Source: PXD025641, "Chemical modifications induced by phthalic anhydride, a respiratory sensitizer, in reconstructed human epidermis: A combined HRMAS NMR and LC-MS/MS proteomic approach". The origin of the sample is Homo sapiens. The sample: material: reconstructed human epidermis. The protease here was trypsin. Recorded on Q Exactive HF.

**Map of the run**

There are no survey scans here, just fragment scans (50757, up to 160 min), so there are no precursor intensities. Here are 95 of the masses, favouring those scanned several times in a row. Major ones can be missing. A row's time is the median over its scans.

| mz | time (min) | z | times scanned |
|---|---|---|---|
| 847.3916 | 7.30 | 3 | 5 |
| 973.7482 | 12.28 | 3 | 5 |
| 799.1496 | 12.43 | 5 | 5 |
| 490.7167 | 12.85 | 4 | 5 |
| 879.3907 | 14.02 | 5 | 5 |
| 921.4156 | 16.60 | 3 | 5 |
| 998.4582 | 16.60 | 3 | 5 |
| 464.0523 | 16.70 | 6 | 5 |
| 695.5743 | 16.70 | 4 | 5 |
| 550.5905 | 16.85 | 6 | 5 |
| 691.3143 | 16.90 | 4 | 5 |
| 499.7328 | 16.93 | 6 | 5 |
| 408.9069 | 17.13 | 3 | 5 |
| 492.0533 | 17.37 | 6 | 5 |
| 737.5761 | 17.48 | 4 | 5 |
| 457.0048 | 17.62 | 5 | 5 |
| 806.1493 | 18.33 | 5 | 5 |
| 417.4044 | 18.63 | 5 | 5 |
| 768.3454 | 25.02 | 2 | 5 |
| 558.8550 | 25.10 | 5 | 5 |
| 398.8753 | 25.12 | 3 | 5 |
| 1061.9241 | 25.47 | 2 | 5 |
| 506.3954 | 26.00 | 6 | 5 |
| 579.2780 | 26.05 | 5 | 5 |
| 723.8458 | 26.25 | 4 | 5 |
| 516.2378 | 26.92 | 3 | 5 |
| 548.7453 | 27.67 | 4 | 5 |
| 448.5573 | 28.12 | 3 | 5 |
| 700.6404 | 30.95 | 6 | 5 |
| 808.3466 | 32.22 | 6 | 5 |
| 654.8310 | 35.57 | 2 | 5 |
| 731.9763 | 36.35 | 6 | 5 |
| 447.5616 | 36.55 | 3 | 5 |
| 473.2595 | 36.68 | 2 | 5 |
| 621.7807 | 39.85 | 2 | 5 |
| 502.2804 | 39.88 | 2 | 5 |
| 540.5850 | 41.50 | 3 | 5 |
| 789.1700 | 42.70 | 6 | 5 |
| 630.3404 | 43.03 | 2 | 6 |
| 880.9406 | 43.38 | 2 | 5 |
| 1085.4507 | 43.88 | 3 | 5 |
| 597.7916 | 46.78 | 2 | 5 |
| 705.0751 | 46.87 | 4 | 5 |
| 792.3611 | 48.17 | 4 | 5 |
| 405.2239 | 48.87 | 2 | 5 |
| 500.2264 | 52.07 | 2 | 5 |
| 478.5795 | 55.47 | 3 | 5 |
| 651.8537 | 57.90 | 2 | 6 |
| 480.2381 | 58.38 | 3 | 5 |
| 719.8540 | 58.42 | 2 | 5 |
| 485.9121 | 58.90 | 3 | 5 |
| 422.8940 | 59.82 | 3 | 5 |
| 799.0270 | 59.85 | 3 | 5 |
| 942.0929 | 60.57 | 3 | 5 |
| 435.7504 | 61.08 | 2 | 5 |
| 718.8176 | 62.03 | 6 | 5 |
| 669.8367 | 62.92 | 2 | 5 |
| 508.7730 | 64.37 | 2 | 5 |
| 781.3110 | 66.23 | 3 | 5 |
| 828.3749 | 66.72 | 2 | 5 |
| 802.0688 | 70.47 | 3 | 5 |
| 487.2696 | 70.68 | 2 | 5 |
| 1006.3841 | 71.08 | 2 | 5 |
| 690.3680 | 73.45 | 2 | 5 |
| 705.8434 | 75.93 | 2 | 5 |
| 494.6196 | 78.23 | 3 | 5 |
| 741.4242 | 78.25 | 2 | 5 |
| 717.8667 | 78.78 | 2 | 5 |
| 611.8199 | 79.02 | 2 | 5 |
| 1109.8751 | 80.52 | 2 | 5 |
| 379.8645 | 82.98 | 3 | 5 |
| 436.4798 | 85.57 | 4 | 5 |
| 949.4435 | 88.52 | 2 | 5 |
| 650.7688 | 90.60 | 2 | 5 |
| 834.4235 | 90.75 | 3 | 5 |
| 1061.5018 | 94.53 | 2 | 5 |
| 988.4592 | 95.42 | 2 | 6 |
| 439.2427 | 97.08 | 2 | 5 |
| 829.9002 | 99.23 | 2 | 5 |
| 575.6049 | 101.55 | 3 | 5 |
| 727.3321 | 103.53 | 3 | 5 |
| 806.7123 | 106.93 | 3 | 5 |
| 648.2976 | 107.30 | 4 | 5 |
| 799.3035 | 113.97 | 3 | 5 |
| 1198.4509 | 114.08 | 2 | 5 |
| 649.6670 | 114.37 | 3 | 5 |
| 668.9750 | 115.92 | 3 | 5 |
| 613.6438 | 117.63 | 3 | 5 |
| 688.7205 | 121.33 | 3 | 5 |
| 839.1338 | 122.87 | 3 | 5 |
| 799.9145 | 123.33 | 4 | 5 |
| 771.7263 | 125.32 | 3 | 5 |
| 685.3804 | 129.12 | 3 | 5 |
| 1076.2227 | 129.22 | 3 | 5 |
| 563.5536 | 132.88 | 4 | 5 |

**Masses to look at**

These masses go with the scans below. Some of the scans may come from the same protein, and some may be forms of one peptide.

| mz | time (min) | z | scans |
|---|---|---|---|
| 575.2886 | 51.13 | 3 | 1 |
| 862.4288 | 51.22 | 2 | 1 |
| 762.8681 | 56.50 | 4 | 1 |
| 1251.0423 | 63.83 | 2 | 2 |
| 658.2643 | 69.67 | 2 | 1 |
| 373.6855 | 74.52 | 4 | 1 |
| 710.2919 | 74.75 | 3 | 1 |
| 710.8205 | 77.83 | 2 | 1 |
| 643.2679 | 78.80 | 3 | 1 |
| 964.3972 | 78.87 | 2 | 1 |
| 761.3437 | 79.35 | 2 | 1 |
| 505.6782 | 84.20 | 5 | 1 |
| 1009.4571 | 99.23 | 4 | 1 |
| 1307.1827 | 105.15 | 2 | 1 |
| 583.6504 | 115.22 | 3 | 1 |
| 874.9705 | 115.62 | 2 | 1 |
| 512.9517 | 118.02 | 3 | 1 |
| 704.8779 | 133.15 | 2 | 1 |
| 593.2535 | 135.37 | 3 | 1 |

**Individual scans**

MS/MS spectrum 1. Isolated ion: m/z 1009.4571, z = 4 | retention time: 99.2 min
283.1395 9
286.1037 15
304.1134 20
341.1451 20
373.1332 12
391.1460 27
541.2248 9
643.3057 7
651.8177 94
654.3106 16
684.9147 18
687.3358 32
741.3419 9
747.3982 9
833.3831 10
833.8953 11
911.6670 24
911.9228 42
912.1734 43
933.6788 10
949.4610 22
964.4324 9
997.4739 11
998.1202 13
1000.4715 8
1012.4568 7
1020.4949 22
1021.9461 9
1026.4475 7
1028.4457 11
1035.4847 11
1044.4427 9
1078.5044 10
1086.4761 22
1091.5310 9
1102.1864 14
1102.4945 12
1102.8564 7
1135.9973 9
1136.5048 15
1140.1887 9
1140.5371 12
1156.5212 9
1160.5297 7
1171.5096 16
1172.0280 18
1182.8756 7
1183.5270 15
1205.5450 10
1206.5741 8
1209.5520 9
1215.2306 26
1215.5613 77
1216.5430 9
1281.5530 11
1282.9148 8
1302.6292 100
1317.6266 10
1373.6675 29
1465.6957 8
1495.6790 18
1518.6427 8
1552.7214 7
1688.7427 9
Leading candidate: STDSPGADAELPESAARDDAVFDDEVAPNAASDNASAEKK with an M+1 precursor
Estimated probability: 0.90
Fragment annotation: 1302.6292 y13; 651.8177 y13^2+; 1215.5613 y36^3+ M+1; 687.3358 y14^2+; 1373.6675 y14; 391.1460 b4; 1215.2306 y36^3+; 949.4610 y9; 1020.4949 y10; 304.1134 b3; 341.1451 internal PGAD; 1495.6790 y29^2+; 286.1037 b3-H2O; 373.1332 b4-H2O; 1281.5530 b25^2+; 541.2248 internal PGADAE; 1091.5310 y11; 1044.4427 b11; 1140.1887 y33^3+; 747.3982 y7; 283.1395 internal APN; 643.3057 y13-NH3^2+; 1026.4475 b11-H2O; 1182.8756 y35^3+

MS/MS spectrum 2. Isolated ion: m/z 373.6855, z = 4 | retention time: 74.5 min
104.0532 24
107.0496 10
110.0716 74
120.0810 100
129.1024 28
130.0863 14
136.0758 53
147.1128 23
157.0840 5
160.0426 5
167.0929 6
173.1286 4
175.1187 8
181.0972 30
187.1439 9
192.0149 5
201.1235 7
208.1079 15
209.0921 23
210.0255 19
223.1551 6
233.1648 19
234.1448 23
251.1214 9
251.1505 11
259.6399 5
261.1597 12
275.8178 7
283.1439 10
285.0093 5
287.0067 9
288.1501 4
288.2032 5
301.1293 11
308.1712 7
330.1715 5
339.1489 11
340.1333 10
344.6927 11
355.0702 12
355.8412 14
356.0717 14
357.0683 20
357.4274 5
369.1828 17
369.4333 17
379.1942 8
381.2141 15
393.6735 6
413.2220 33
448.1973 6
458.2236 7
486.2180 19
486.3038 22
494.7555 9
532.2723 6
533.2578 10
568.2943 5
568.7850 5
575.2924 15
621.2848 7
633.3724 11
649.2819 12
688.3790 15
Leading candidate: QPMFYHLGHFSK
Estimated probability: 0.99
Fragment annotation: 120.0810 imm(F); 110.0716 imm(H); 136.0758 imm(Y); 413.2220 y7^2+; 129.1024 y1-H2O; 104.0532 imm(M); 209.0921 b2-NH3; 147.1128 y1; 234.1448 y2; 486.2180 b4-H2O; 369.4333 prec-NH3^4+; 369.1828 prec-H2O^4+; 208.1079 b2-H2O; 575.2924 y5; 381.2141 y3; 688.3790 y6; 130.0863 y1-NH3; 649.2819 b5-H2O; 339.1489 b3-H2O; 301.1293 internal YH; 251.1505 internal HL; 344.6927 y6^2+; 340.1333 b3-NH3; 494.7555 y8^2+; 379.1942 y9^3+; 275.8178 y7^3+; 308.1712 internal HLG; 621.2848 b10-NH3^2+; 223.1551 internal HL-CO; 393.6735 b6-H2O^2+; 448.1973 internal FYH; 259.6399 y4^2+; 330.1715 y8^3+; 288.1501 y5^2+

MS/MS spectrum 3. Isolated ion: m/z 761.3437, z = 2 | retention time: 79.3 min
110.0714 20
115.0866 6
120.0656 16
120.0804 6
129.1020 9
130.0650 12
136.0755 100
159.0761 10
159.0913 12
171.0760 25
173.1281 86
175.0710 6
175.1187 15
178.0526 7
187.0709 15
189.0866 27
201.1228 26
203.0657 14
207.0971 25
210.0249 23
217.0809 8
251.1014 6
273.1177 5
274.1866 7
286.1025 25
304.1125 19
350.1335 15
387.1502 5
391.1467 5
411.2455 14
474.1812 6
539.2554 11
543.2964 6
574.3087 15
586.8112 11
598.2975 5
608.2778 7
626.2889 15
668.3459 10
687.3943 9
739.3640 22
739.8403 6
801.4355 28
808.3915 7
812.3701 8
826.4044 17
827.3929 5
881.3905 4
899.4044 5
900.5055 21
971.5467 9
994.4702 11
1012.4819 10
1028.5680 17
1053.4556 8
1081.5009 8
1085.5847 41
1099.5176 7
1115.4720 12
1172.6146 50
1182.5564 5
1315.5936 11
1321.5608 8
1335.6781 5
Leading candidate: SISNSHLSWSTDST
Estimated probability: 0.98
Fragment annotation: 173.1281 a2; 189.0866 y2-H2O; 201.1228 b2; 207.0971 y2; 739.3640 b7; 110.0714 imm(H); 304.1125 y3-H2O; 826.4044 b8; 120.0656 y1; 626.2889 b6; 159.0913 imm(W); 1315.5936 b12; 994.4702 b9-H2O; 1012.4819 b9; 1081.5009 b10-H2O; 1321.5608 y12; 808.3915 b8-H2O; 608.2778 b6-H2O; 1099.5176 b10; 391.1467 internal STDS; 1182.5564 b11-H2O; 598.2975 a6

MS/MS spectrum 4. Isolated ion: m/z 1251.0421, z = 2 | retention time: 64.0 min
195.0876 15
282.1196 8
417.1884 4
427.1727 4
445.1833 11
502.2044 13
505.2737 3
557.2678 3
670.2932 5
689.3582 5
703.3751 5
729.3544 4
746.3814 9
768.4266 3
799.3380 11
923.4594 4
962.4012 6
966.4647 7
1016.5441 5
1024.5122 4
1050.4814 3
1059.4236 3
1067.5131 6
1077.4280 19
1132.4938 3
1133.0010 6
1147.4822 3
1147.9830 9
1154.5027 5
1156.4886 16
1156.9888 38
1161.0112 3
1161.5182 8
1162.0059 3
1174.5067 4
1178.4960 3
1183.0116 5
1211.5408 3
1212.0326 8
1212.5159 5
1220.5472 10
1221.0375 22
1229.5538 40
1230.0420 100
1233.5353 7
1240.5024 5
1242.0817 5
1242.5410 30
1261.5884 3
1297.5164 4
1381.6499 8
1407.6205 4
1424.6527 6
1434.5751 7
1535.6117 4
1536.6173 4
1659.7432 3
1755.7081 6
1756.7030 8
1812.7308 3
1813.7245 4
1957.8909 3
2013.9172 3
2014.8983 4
Leading candidate: HGSYGPAEYDYGHTGYGPSGGSR[Deamidated]K
Estimated probability: 0.75
Close rivals: none of these (confidence 0.25)
Fragment annotation: 1077.4280 b10; 195.0876 b2; 502.2044 b5; 799.3380 b8; 445.1833 b4; 746.3814 y8; 282.1196 b3; 1756.7030 b16 M+1; 966.4647 y10; 1434.5751 b13; 1755.7081 b16; 1424.6527 y14; 1067.5131 y11; 962.4012 b9; 670.2932 b7; 689.3582 y7; 1240.5024 b11; 729.3544 y8-NH3; 1813.7245 b17 M+1; 1407.6205 y14-NH3; 1297.5164 b12; 1536.6173 b14 M+1; 1535.6117 b14; 417.1884 a4; 427.1727 b4-H2O; 1812.7308 b17; 1261.5884 y13; 505.2737 y5; 1050.4814 y11-NH3; 1059.4236 b10-H2O

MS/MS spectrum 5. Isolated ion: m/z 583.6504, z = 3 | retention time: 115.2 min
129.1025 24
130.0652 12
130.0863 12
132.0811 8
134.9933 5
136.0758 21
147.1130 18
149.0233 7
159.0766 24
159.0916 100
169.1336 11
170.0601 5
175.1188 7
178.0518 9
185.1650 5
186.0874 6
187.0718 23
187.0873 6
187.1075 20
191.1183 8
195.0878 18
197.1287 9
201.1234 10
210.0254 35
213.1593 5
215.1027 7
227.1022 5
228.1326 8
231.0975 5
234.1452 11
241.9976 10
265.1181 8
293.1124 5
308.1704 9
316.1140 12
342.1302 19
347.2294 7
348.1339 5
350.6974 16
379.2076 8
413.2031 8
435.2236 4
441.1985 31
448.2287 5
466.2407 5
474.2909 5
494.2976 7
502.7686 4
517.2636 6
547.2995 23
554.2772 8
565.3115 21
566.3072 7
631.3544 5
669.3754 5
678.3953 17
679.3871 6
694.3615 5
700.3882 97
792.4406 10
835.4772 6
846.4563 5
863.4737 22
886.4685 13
Leading candidate: GHIASVLNAWPEDVIK
Estimated probability: 0.99
Fragment annotation: 159.0916 imm(W); 700.3882 y6; 441.1985 internal PEDV; 159.0766 internal AS; 129.1025 y1-H2O; 547.2995 b6-H2O; 863.4737 b9; 565.3115 b6; 187.1075 internal SV; 342.1302 internal PED; 147.1130 y1; 195.0878 b2; 678.3953 b7; 350.6974 y6^2+; 886.4685 y7; 130.0863 y1-NH3; 792.4406 b8; 308.1704 b3; 379.2076 b4; 228.1326 internal LN; 215.1027 internal DV; 186.0874 internal NA; 835.4772 a9; 474.2909 y4; 466.2407 b5; 185.1650 internal VL-CO; 227.1022 internal PE; 213.1593 internal VL; 448.2287 b5-H2O; 846.4563 y15^2+; 435.2236 y7-NH3^2+

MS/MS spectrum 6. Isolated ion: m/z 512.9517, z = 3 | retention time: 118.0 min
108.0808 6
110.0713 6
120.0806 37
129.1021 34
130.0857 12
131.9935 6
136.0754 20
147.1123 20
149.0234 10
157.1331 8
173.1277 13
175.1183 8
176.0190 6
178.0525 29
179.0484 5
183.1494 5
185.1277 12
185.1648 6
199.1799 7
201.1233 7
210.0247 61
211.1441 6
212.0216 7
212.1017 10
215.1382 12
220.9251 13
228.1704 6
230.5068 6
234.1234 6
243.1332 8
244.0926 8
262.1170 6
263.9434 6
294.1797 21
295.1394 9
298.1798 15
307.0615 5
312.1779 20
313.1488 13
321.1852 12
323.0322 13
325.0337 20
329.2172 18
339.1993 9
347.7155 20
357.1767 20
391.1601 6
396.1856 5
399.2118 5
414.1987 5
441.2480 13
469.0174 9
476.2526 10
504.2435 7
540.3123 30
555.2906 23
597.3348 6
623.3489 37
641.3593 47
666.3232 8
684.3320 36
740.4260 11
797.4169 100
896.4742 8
Leading candidate: KVTPNTVLENFFK
Estimated probability: 0.99
Fragment annotation: 797.4169 y6; 641.3593 b6; 120.0806 imm(F); 623.3489 b6-H2O; 684.3320 y5; 129.1021 y1-H2O; 540.3123 b5; 555.2906 y4; 294.1797 y2; 312.1779 b6-H2O^2+; 147.1123 y1; 357.1767 internal LEN; 329.2172 b3; 313.1488 internal TPN; 441.2480 y3; 173.1277 internal VT-CO; 130.0857 y1-NH3; 321.1852 b6^2+; 215.1382 internal LE-CO; 740.4260 b7; 212.1017 internal PN; 295.1394 internal TPN-H2O; 243.1332 internal LE; 244.0926 internal EN; 666.3232 y5-H2O; 201.1233 internal VT; 504.2435 internal LENF; 228.1704 b2; 262.1170 internal NF; 234.1234 internal NF-CO; 391.1601 internal ENF; 211.1441 b2-NH3; 399.2118 y6^2+; 414.1987 internal TPNT

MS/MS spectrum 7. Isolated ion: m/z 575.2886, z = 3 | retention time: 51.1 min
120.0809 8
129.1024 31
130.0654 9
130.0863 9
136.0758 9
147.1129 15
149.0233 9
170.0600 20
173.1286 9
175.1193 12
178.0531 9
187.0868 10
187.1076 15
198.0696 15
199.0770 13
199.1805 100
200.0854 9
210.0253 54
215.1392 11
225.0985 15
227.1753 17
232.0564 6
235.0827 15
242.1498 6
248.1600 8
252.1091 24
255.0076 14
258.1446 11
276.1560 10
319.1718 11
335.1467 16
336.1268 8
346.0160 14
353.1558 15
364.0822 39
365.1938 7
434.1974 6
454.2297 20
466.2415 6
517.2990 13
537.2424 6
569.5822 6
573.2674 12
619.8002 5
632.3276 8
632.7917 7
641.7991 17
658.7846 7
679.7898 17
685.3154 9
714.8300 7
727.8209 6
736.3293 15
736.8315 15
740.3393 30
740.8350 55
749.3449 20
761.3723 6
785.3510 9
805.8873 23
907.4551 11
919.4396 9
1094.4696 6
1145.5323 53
Leading candidate: LIQSHPESAEDLQEK
Estimated probability: 0.99
Fragment annotation: 199.1805 a2; 740.8350 y13-NH3^2+; 1145.5323 y10; 129.1024 y1-H2O; 740.3393 y13-H2O^2+; 805.8873 y14^2+; 749.3449 y13^2+; 227.1753 b2; 641.7991 y11^2+; 335.1467 internal QSH-H2O; 147.1129 y1; 353.1558 internal QSH; 225.0985 internal SH; 517.2990 y4; 573.2674 y10^2+; 258.1446 y2-H2O; 276.1560 y2; 919.4396 y8; 685.3154 y12^2+; 130.0863 y1-NH3; 632.3276 y5; 632.7917 y11-H2O^2+; 761.3723 y6; 466.2415 internal IQSH; 242.1498 internal IQ

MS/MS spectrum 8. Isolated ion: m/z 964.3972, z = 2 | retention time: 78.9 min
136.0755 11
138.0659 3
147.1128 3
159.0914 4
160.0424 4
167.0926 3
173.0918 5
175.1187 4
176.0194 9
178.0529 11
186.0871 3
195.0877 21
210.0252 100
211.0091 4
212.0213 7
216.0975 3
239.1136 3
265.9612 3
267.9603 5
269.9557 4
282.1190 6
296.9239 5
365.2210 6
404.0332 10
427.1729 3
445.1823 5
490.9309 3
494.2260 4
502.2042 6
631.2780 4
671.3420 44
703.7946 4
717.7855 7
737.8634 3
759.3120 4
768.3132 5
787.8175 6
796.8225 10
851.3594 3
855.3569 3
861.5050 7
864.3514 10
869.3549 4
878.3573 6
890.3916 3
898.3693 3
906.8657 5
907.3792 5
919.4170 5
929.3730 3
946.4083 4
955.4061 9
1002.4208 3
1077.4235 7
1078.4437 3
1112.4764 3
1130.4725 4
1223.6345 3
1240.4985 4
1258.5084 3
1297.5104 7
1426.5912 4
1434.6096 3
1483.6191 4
Leading candidate: HGSYGPAEYDYGHTGYGP
Estimated probability: 0.99
Fragment annotation: 195.0877 b2; 136.0755 imm(Y); 796.8225 b15^2+; 1077.4235 b10; 1297.5104 b12; 717.7855 b13^2+; 282.1190 b3; 878.3573 b16^2+; 502.2042 b5; 787.8175 b15-H2O^2+; 173.0918 y2; 906.8657 b17^2+; 445.1823 b4; 768.3132 b14^2+; 1483.6191 y14; 759.3120 b14-H2O^2+; 631.2780 y6; 1426.5912 y13; 494.2260 y5; 1240.4985 b11; 869.3549 b16-H2O^2+; 851.3594 y8; 167.0926 a2; 1258.5084 y11; 427.1729 b4-H2O

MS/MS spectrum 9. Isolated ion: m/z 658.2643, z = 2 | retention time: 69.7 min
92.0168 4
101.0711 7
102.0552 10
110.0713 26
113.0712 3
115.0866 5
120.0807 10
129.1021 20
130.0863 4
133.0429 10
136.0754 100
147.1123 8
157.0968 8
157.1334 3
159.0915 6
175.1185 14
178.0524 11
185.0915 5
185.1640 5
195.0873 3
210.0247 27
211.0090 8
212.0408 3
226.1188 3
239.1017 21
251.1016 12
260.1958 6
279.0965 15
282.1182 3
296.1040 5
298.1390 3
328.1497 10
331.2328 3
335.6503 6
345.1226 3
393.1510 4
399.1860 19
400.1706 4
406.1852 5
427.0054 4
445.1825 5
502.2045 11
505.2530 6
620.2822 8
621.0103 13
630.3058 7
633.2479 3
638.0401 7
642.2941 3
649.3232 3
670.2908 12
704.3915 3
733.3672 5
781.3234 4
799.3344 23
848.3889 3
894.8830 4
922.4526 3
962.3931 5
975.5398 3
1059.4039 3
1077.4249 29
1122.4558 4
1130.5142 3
Relative to scan 8, the neutral mass is about 612.27 Da lighter. Recurring here: scan 8's b2, b3, b4, b5 and b10.
Leading candidate: HGSYGPAEYDYG
Estimated probability: 0.99
Fragment annotation: 136.0754 imm(Y); 1077.4249 b10; 110.0713 imm(H); 799.3344 b8; 239.1017 y2; 279.0965 internal YD; 251.1016 internal SY; 670.2908 b7; 502.2045 b5; 102.0552 imm(E); 335.6503 b7^2+; 962.3931 b9; 445.1825 b4; 781.3234 b8-H2O; 400.1706 b8^2+; 195.0873 b2; 1059.4039 b10-H2O; 642.2941 a7; 226.1188 internal GPA; 282.1182 b3; 298.1390 internal PAE

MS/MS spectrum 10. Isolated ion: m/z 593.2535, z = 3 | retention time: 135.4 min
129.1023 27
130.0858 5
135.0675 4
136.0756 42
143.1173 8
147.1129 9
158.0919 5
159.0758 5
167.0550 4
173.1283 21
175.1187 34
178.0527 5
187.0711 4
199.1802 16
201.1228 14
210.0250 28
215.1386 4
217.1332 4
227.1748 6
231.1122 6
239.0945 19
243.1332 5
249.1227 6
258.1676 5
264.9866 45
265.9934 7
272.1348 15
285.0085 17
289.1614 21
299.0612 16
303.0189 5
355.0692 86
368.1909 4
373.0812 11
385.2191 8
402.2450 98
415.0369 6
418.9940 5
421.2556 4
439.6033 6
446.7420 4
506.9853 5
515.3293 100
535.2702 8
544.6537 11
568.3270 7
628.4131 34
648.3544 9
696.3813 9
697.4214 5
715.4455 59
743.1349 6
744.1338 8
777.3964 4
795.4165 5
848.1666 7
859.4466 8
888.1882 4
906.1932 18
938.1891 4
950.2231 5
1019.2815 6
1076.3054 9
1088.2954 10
Leading candidate: MPC[Carbamidomethyl]TEDYLSLILNR, carrying an iron(III) ion in place of three protons (+52.911 Da) at an undetermined site
Estimated probability: 0.90
Fragment annotation: 515.3293 y4; 402.2450 y3; 715.4455 y6; 136.0756 imm(Y); 628.4131 y5; 175.1187 y1; 289.1614 y2; 173.1283 internal LS-CO; 199.1802 internal LI-CO; 272.1348 y2-NH3; 201.1228 internal LS; 385.2191 y3-NH3; 227.1748 internal LI; 158.0919 y1-NH3; 950.2231 b7; 258.1676 y4^2+

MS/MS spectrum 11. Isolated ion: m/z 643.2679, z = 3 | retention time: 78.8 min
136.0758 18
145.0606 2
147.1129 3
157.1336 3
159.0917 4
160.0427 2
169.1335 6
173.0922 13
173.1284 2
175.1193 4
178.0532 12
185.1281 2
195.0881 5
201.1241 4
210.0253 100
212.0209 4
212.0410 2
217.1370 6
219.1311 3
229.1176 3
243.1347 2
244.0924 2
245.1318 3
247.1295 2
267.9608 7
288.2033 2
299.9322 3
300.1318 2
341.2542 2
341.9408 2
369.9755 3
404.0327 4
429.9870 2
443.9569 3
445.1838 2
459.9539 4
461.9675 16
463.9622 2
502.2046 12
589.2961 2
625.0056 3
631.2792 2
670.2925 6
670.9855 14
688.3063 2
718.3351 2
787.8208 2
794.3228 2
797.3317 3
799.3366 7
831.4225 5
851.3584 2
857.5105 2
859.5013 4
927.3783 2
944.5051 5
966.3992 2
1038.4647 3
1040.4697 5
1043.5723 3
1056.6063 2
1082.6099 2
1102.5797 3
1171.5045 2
Same neutral mass as scan 8, in a different charge state and at about the same time. Shared peaks include scan 8's b2, b4, b5, y2, y6 and y8.
Leading candidate: HGSYGPAEYDYGHTGYGP
Estimated probability: 0.99
Fragment annotation: 136.0758 imm(Y); 173.0922 y2; 502.2046 b5; 799.3366 b8; 670.2925 b7; 195.0881 b2; 688.3063 y7; 966.3992 y9; 851.3584 y8; 445.1838 b4; 631.2792 y6; 787.8208 b15-H2O^2+; 300.1318 b6^2+

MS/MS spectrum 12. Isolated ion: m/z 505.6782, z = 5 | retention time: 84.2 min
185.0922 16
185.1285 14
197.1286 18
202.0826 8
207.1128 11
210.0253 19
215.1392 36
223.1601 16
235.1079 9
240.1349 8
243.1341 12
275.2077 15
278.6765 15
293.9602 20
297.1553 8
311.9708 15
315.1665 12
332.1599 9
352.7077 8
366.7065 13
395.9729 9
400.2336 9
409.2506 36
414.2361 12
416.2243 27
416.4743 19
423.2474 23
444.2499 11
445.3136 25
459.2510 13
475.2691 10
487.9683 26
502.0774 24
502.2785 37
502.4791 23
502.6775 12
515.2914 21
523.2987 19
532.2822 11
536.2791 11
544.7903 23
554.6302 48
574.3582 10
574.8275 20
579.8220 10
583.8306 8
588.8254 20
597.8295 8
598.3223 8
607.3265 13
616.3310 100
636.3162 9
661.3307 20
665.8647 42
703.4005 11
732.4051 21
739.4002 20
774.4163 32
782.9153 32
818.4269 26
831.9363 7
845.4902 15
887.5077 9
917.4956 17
Leading candidate: unknown

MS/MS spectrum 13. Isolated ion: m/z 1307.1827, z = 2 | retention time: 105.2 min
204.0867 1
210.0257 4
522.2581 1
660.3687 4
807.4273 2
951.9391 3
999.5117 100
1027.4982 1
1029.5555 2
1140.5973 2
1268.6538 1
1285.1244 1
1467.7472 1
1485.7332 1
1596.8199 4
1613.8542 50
Leading candidate: none found

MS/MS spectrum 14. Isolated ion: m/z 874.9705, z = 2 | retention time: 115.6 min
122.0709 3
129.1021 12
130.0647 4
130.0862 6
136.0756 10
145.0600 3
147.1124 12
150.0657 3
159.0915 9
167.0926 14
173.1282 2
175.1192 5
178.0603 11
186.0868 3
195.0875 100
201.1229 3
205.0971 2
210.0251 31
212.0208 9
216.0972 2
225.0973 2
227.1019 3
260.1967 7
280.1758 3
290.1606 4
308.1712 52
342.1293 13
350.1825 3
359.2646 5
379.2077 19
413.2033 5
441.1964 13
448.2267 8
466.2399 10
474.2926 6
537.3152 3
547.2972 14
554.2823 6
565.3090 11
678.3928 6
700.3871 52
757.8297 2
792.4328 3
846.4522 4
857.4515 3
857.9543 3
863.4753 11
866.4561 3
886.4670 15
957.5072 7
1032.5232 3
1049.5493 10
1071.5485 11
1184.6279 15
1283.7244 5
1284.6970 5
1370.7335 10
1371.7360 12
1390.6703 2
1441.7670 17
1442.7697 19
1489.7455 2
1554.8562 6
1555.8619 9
The same neutral mass as scan 5, in a different charge state and at about the same time. Recurring here: scan 5's b7, b8, b9, y1, y4, y6, y7 and y15^2+.
Leading candidate: GHIASVLNAWPEDVIK
Estimated probability: 0.99
Fragment annotation: 195.0875 b2; 308.1712 b3; 700.3871 y6; 1442.7697 y13 M+1; 379.2077 b4; 1441.7670 y13; 886.4670 y7; 1184.6279 y10; 547.2972 b6-H2O; 167.0926 a2; 342.1293 internal PED; 441.1964 internal PEDV; 129.1021 y1-H2O; 1371.7360 y12 M+1; 147.1124 y1; 565.3090 b6; 863.4753 b9; 1071.5485 y9; 1370.7335 y12; 466.2399 b5; 1049.5493 b10; 159.0915 imm(W); 1555.8619 y14 M+1; 448.2267 b5-H2O; 260.1967 y2; 957.5072 y8; 678.3928 b7; 130.0862 y1-NH3; 1554.8562 y14; 554.2823 internal PEDVI; 474.2926 y4; 359.2646 y3; 846.4522 y15^2+; 290.1606 b3-H2O; 792.4328 b8; 280.1758 a3; 1032.5232 b10-NH3; 186.0868 internal NA; 866.4561 prec-NH3^2+; 227.1019 internal PE; 537.3152 a6; 1390.6703 b13; 1489.7455 b14

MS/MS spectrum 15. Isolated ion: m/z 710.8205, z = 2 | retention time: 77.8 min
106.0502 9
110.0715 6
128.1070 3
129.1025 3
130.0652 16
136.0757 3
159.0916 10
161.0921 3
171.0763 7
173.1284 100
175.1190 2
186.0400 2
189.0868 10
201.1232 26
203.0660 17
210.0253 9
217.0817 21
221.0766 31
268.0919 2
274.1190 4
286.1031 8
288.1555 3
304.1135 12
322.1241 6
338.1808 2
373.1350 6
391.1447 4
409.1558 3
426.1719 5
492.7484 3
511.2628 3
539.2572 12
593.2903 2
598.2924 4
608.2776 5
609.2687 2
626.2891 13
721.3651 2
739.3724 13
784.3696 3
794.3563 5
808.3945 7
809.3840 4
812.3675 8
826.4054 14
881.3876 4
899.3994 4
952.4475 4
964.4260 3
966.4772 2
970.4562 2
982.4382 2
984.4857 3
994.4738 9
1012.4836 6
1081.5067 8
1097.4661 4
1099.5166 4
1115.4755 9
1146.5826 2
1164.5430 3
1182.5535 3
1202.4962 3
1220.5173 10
Compared with scan 3, the neutral mass is about 101.05 Da lighter. Shared peaks include scan 3's b2, b6, b7, b8, b9 and b10. Moved by the same mass: that scan's y2 to 106.0502 (y1 here), y12 to 1220.5173 (y11 here).
Leading candidate: SISNSHLSWSTDS
Estimated probability: 0.99
Fragment annotation: 173.1284 a2; 221.0766 y2; 201.1232 b2; 217.0817 internal TD; 203.0660 y2-H2O; 826.4054 b8; 739.3724 b7; 626.2891 b6; 304.1135 y3-H2O; 189.0868 internal ST; 159.0916 imm(W); 1220.5173 y11; 1115.4755 y10-H2O; 106.0502 y1; 994.4738 b9-H2O; 1081.5067 b10-H2O; 171.0763 internal ST-H2O; 808.3945 b8-H2O; 322.1241 y3; 1012.4836 b9; 110.0715 imm(H); 426.1719 internal SNSH; 608.2776 b6-H2O; 274.1190 internal SW; 1099.5166 b10; 391.1447 y4-H2O; 598.2924 a6; 809.3840 b8-NH3; 984.4857 a9; 409.1558 y4; 288.1555 b3; 161.0921 internal ST-CO; 1182.5535 b11-H2O; 1202.4962 y11-H2O; 721.3651 b7-H2O; 609.2687 b6-NH3; 338.1808 internal SHL

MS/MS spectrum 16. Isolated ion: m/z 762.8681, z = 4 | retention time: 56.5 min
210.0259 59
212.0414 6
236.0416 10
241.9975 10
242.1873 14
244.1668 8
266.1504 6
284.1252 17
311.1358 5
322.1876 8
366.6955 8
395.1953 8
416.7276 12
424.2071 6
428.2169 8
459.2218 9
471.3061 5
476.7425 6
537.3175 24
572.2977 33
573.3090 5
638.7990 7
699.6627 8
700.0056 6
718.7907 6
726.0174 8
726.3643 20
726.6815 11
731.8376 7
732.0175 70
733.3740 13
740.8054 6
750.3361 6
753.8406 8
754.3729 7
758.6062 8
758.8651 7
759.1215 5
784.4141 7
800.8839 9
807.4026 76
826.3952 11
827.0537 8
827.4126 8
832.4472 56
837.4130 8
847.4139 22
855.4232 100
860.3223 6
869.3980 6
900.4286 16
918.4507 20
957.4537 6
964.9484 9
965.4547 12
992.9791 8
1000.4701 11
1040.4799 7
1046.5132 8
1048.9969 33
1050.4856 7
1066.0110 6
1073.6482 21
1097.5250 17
Leading candidate: KGASDLPGEPPAEGAAHTASSAQADC[Carbamidomethyl]TARPK
Estimated probability: 0.99
Fragment annotation: 855.4232 b9; 732.0175 y22^3+; 1048.9969 y21^2+; 847.4139 y7; 918.4507 y8; 1097.5250 y22^2+; 284.1252 internal PGE; 900.4286 y18^2+; 965.4547 y19^2+ M+1; 826.3952 y25^3+; 1000.4701 y20^2+; 459.2218 b5; 800.8839 y15^2+; 964.9484 y19^2+; 366.6955 y6^2+; 992.9791 b22-H2O^2+; 1046.5132 y9; 758.6062 prec-NH3^4+; 837.4130 b9-H2O; 244.1668 y2; 699.6627 y21^3+; 428.2169 b9^2+; 395.1953 internal EPPA; 1040.4799 y21-NH3^2+; 957.4537 b21-H2O^2+; 266.1504 internal PPA; 1066.0110 b23^2+; 476.7425 b10^2+; 424.2071 y7^2+; 471.3061 y4

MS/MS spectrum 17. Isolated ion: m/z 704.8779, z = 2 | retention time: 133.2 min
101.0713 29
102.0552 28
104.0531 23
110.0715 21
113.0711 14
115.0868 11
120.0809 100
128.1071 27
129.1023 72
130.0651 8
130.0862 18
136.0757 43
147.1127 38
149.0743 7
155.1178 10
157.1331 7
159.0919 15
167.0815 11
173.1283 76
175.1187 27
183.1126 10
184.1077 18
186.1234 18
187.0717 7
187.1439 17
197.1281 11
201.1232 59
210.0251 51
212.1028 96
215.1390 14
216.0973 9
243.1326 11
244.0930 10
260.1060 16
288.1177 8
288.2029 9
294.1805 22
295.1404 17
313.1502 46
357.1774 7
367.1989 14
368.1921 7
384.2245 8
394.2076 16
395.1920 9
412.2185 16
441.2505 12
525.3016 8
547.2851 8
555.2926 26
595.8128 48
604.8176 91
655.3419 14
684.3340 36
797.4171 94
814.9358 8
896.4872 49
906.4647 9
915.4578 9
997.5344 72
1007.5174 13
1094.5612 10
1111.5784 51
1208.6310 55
Against scan 6, the neutral mass is about 128.09 Da lighter. The peaks in common include that scan's y1, y2, y3, y4, y5 and y6. Shifted by that mass: that scan's b3 to 201.1232 (b2 here), b5 to 412.2185 (b4 here).
Leading candidate: VTPNTVLENFFK
Estimated probability: 0.99
Fragment annotation: 120.0809 imm(F); 212.1028 internal PN; 797.4171 y6; 604.8176 y10^2+; 173.1283 a2; 129.1023 y1-H2O; 997.5344 y8; 201.1232 b2; 1208.6310 y10; 1111.5784 y9; 896.4872 y7; 595.8128 y10-H2O^2+; 313.1502 internal TPN; 147.1127 y1; 684.3340 y5; 102.0552 imm(E); 555.2926 y4; 294.1805 y2; 184.1077 internal PN-CO; 130.0862 y1-NH3; 295.1404 internal TPN-H2O; 412.2185 b4; 394.2076 b4-H2O; 655.3419 y11^2+; 215.1390 internal LE-CO; 441.2505 y3; 243.1326 internal LE; 183.1126 b2-H2O; 244.0930 internal EN; 216.0973 internal NT; 395.1920 b4-NH3; 525.3016 internal PNTVL; 384.2245 a4; 547.2851 y9-H2O^2+; 357.1774 internal LEN

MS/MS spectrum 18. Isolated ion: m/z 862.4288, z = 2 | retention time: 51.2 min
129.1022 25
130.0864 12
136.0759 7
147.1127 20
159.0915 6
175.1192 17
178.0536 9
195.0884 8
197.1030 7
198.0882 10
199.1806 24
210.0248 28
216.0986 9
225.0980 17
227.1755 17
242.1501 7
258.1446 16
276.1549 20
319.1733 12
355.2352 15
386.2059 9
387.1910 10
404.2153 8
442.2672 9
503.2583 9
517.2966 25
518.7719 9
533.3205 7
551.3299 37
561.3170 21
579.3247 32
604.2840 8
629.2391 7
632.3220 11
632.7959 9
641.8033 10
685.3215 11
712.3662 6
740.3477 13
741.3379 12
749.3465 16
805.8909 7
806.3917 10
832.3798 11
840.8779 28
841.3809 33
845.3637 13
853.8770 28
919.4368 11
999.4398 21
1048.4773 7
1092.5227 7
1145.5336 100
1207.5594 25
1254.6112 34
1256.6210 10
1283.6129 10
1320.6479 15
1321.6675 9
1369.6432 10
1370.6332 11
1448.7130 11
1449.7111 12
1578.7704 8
Same neutral mass as scan 7, in a different charge state and at about the same time. Shared peaks include that scan's y4, y5, y8, y10, y11^2+, y12^2+, y13^2+ and y14^2+.
Leading candidate: LIQSHPESAEDLQEK
Estimated probability: 0.99
Fragment annotation: 1145.5336 y10; 551.3299 a5; 579.3247 b5; 129.1022 y1-H2O; 517.2966 y4; 1207.5594 b11; 199.1806 a2; 561.3170 b5-H2O; 276.1549 y2; 147.1127 y1; 225.0980 internal SH; 227.1755 b2; 258.1446 y2-H2O; 749.3465 y13^2+; 355.2352 b3; 1320.6479 b12; 740.3477 y13-H2O^2+; 130.0864 y1-NH3; 1449.7111 b13 M+1; 632.3220 y5; 919.4368 y8; 685.3215 y12^2+; 1448.7130 b13; 641.8033 y11^2+; 387.1910 y3-NH3; 1369.6432 y12; 806.3917 y14^2+ M+1; 198.0882 internal QS-H2O; 216.0986 internal QS; 386.2059 y3-H2O; 632.7959 y11-H2O^2+; 442.2672 b4; 604.2840 b11^2+; 404.2153 y3; 1048.4773 y9; 1092.5227 b10; 242.1501 internal IQ; 805.8909 y14^2+; 629.2391 internal PESAED; 197.1030 internal SH-CO

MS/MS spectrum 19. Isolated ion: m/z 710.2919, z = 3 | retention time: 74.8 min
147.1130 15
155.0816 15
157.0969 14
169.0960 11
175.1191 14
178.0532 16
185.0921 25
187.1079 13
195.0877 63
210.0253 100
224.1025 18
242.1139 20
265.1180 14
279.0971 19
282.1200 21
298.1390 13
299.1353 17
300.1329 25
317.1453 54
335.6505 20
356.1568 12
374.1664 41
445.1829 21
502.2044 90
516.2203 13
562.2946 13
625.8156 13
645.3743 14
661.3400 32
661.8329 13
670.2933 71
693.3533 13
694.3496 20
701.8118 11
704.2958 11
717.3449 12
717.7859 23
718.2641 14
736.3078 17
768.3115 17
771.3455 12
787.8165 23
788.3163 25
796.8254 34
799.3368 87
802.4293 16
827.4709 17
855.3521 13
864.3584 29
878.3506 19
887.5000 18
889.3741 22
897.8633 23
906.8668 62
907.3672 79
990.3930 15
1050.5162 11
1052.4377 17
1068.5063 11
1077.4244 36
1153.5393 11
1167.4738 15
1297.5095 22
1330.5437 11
Compared with scan 11, this peptide measures about 201.07 Da heavier. The peaks in common include scan 11's b2, b4, b5, b6^2+, b7 and b8. Moved by the same mass: that scan's y2 to 374.1664 (y5 here), y7 to 889.3741 (y10 here), y8 to 1052.4377 (y11 here), y9 to 1167.4738 (y12 here).
Leading candidate: HGSYGPAEYDYGHTGYGPSGG
Estimated probability: 0.99
Fragment annotation: 502.2044 b5; 799.3368 b8; 907.3672 b17^2+ M+1; 670.2933 b7; 195.0877 b2; 906.8668 b17^2+; 317.1453 y4; 374.1664 y5; 1077.4244 b10; 796.8254 b15^2+; 300.1329 b6^2+; 185.0921 internal PS; 788.3163 b15-H2O^2+ M+1; 717.7859 b13^2+; 897.8633 b17-H2O^2+; 787.8165 b15-H2O^2+; 1297.5095 b12; 889.3741 y10; 445.1829 b4; 282.1200 b3; 242.1139 internal GPS; 335.6505 b7^2+; 878.3506 b16^2+; 279.0971 internal YD; 224.1025 internal GPS-H2O; 299.1353 y4-H2O; 768.3115 b14^2+; 1052.4377 y11; 155.0816 internal GP; 1167.4738 y12; 157.0969 internal PS-CO; 298.1390 internal PAE; 771.3455 a8; 356.1568 y5-H2O; 1330.5437 y13; 704.2958 prec-H2O^3+; 169.0960 internal PA

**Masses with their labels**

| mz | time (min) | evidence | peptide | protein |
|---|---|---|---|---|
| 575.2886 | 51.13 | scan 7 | LIQSHPESAEDLQEK | SPTAN1 |
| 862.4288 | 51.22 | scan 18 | LIQSHPESAEDLQEK | SPTAN1 |
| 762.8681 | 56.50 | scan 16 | KGASDLPGEPPAEGAAHTASSAQADC[Carbamidomethyl]TARPK | CRYBG1 |
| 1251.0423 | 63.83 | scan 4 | HGSYGPAEYDYGHTGYGPSGGSR[Deamidated]K (uncertain) | FLG2, if the peptide is right |
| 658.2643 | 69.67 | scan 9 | HGSYGPAEYDYG | FLG2 |
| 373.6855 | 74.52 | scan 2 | QPMFYHLGHFSK | GBA1 |
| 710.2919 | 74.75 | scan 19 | HGSYGPAEYDYGHTGYGPSGG | FLG2 |
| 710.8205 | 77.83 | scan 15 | SISNSHLSWSTDS | FLG2 |
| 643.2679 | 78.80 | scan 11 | HGSYGPAEYDYGHTGYGP | FLG2 |
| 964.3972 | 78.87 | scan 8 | HGSYGPAEYDYGHTGYGP | FLG2 |
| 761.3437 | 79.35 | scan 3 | SISNSHLSWSTDST | FLG2 |
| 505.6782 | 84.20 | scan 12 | not assigned | - |
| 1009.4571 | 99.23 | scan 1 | STDSPGADAELPESAARDDAVFDDEVAPNAASDNASAEKK with an M+1 precursor | CRYBG1 |
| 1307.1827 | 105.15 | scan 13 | not assigned | - |
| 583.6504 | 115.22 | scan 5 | GHIASVLNAWPEDVIK | ME1 |
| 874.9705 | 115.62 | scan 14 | GHIASVLNAWPEDVIK | ME1 |
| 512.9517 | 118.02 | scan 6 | KVTPNTVLENFFK | CERS3 |
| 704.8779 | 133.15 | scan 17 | VTPNTVLENFFK | CERS3 |
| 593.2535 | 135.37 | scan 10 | MPC[Carbamidomethyl]TEDYLSLILNR and an iron(III) ion in place of three protons (+52.911 Da), position not fixed by the fragments | ALB of Bos taurus, a contaminant |

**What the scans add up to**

- Scans 1 and 16: 2 peptides of Beta/gamma crystallin domain-containing protein 1 (CRYBG1, Q9Y4K1). These scans cover residues 337-367 and 427-466 of its 2131 residues.
- Scans 3, 8, 9, 11, 15 and 19: 5 peptides of Filaggrin-2 (FLG2, Q5D862). These scans cover residues 2346-2366 and 2370-2383 of its 2391 residues. Scan 4 may belong here too.
- Scans 6 and 17: 2 peptides of Ceramide synthase 3 (CERS3, Q8IU89). These scans cover residues 76-88 of its 383 residues.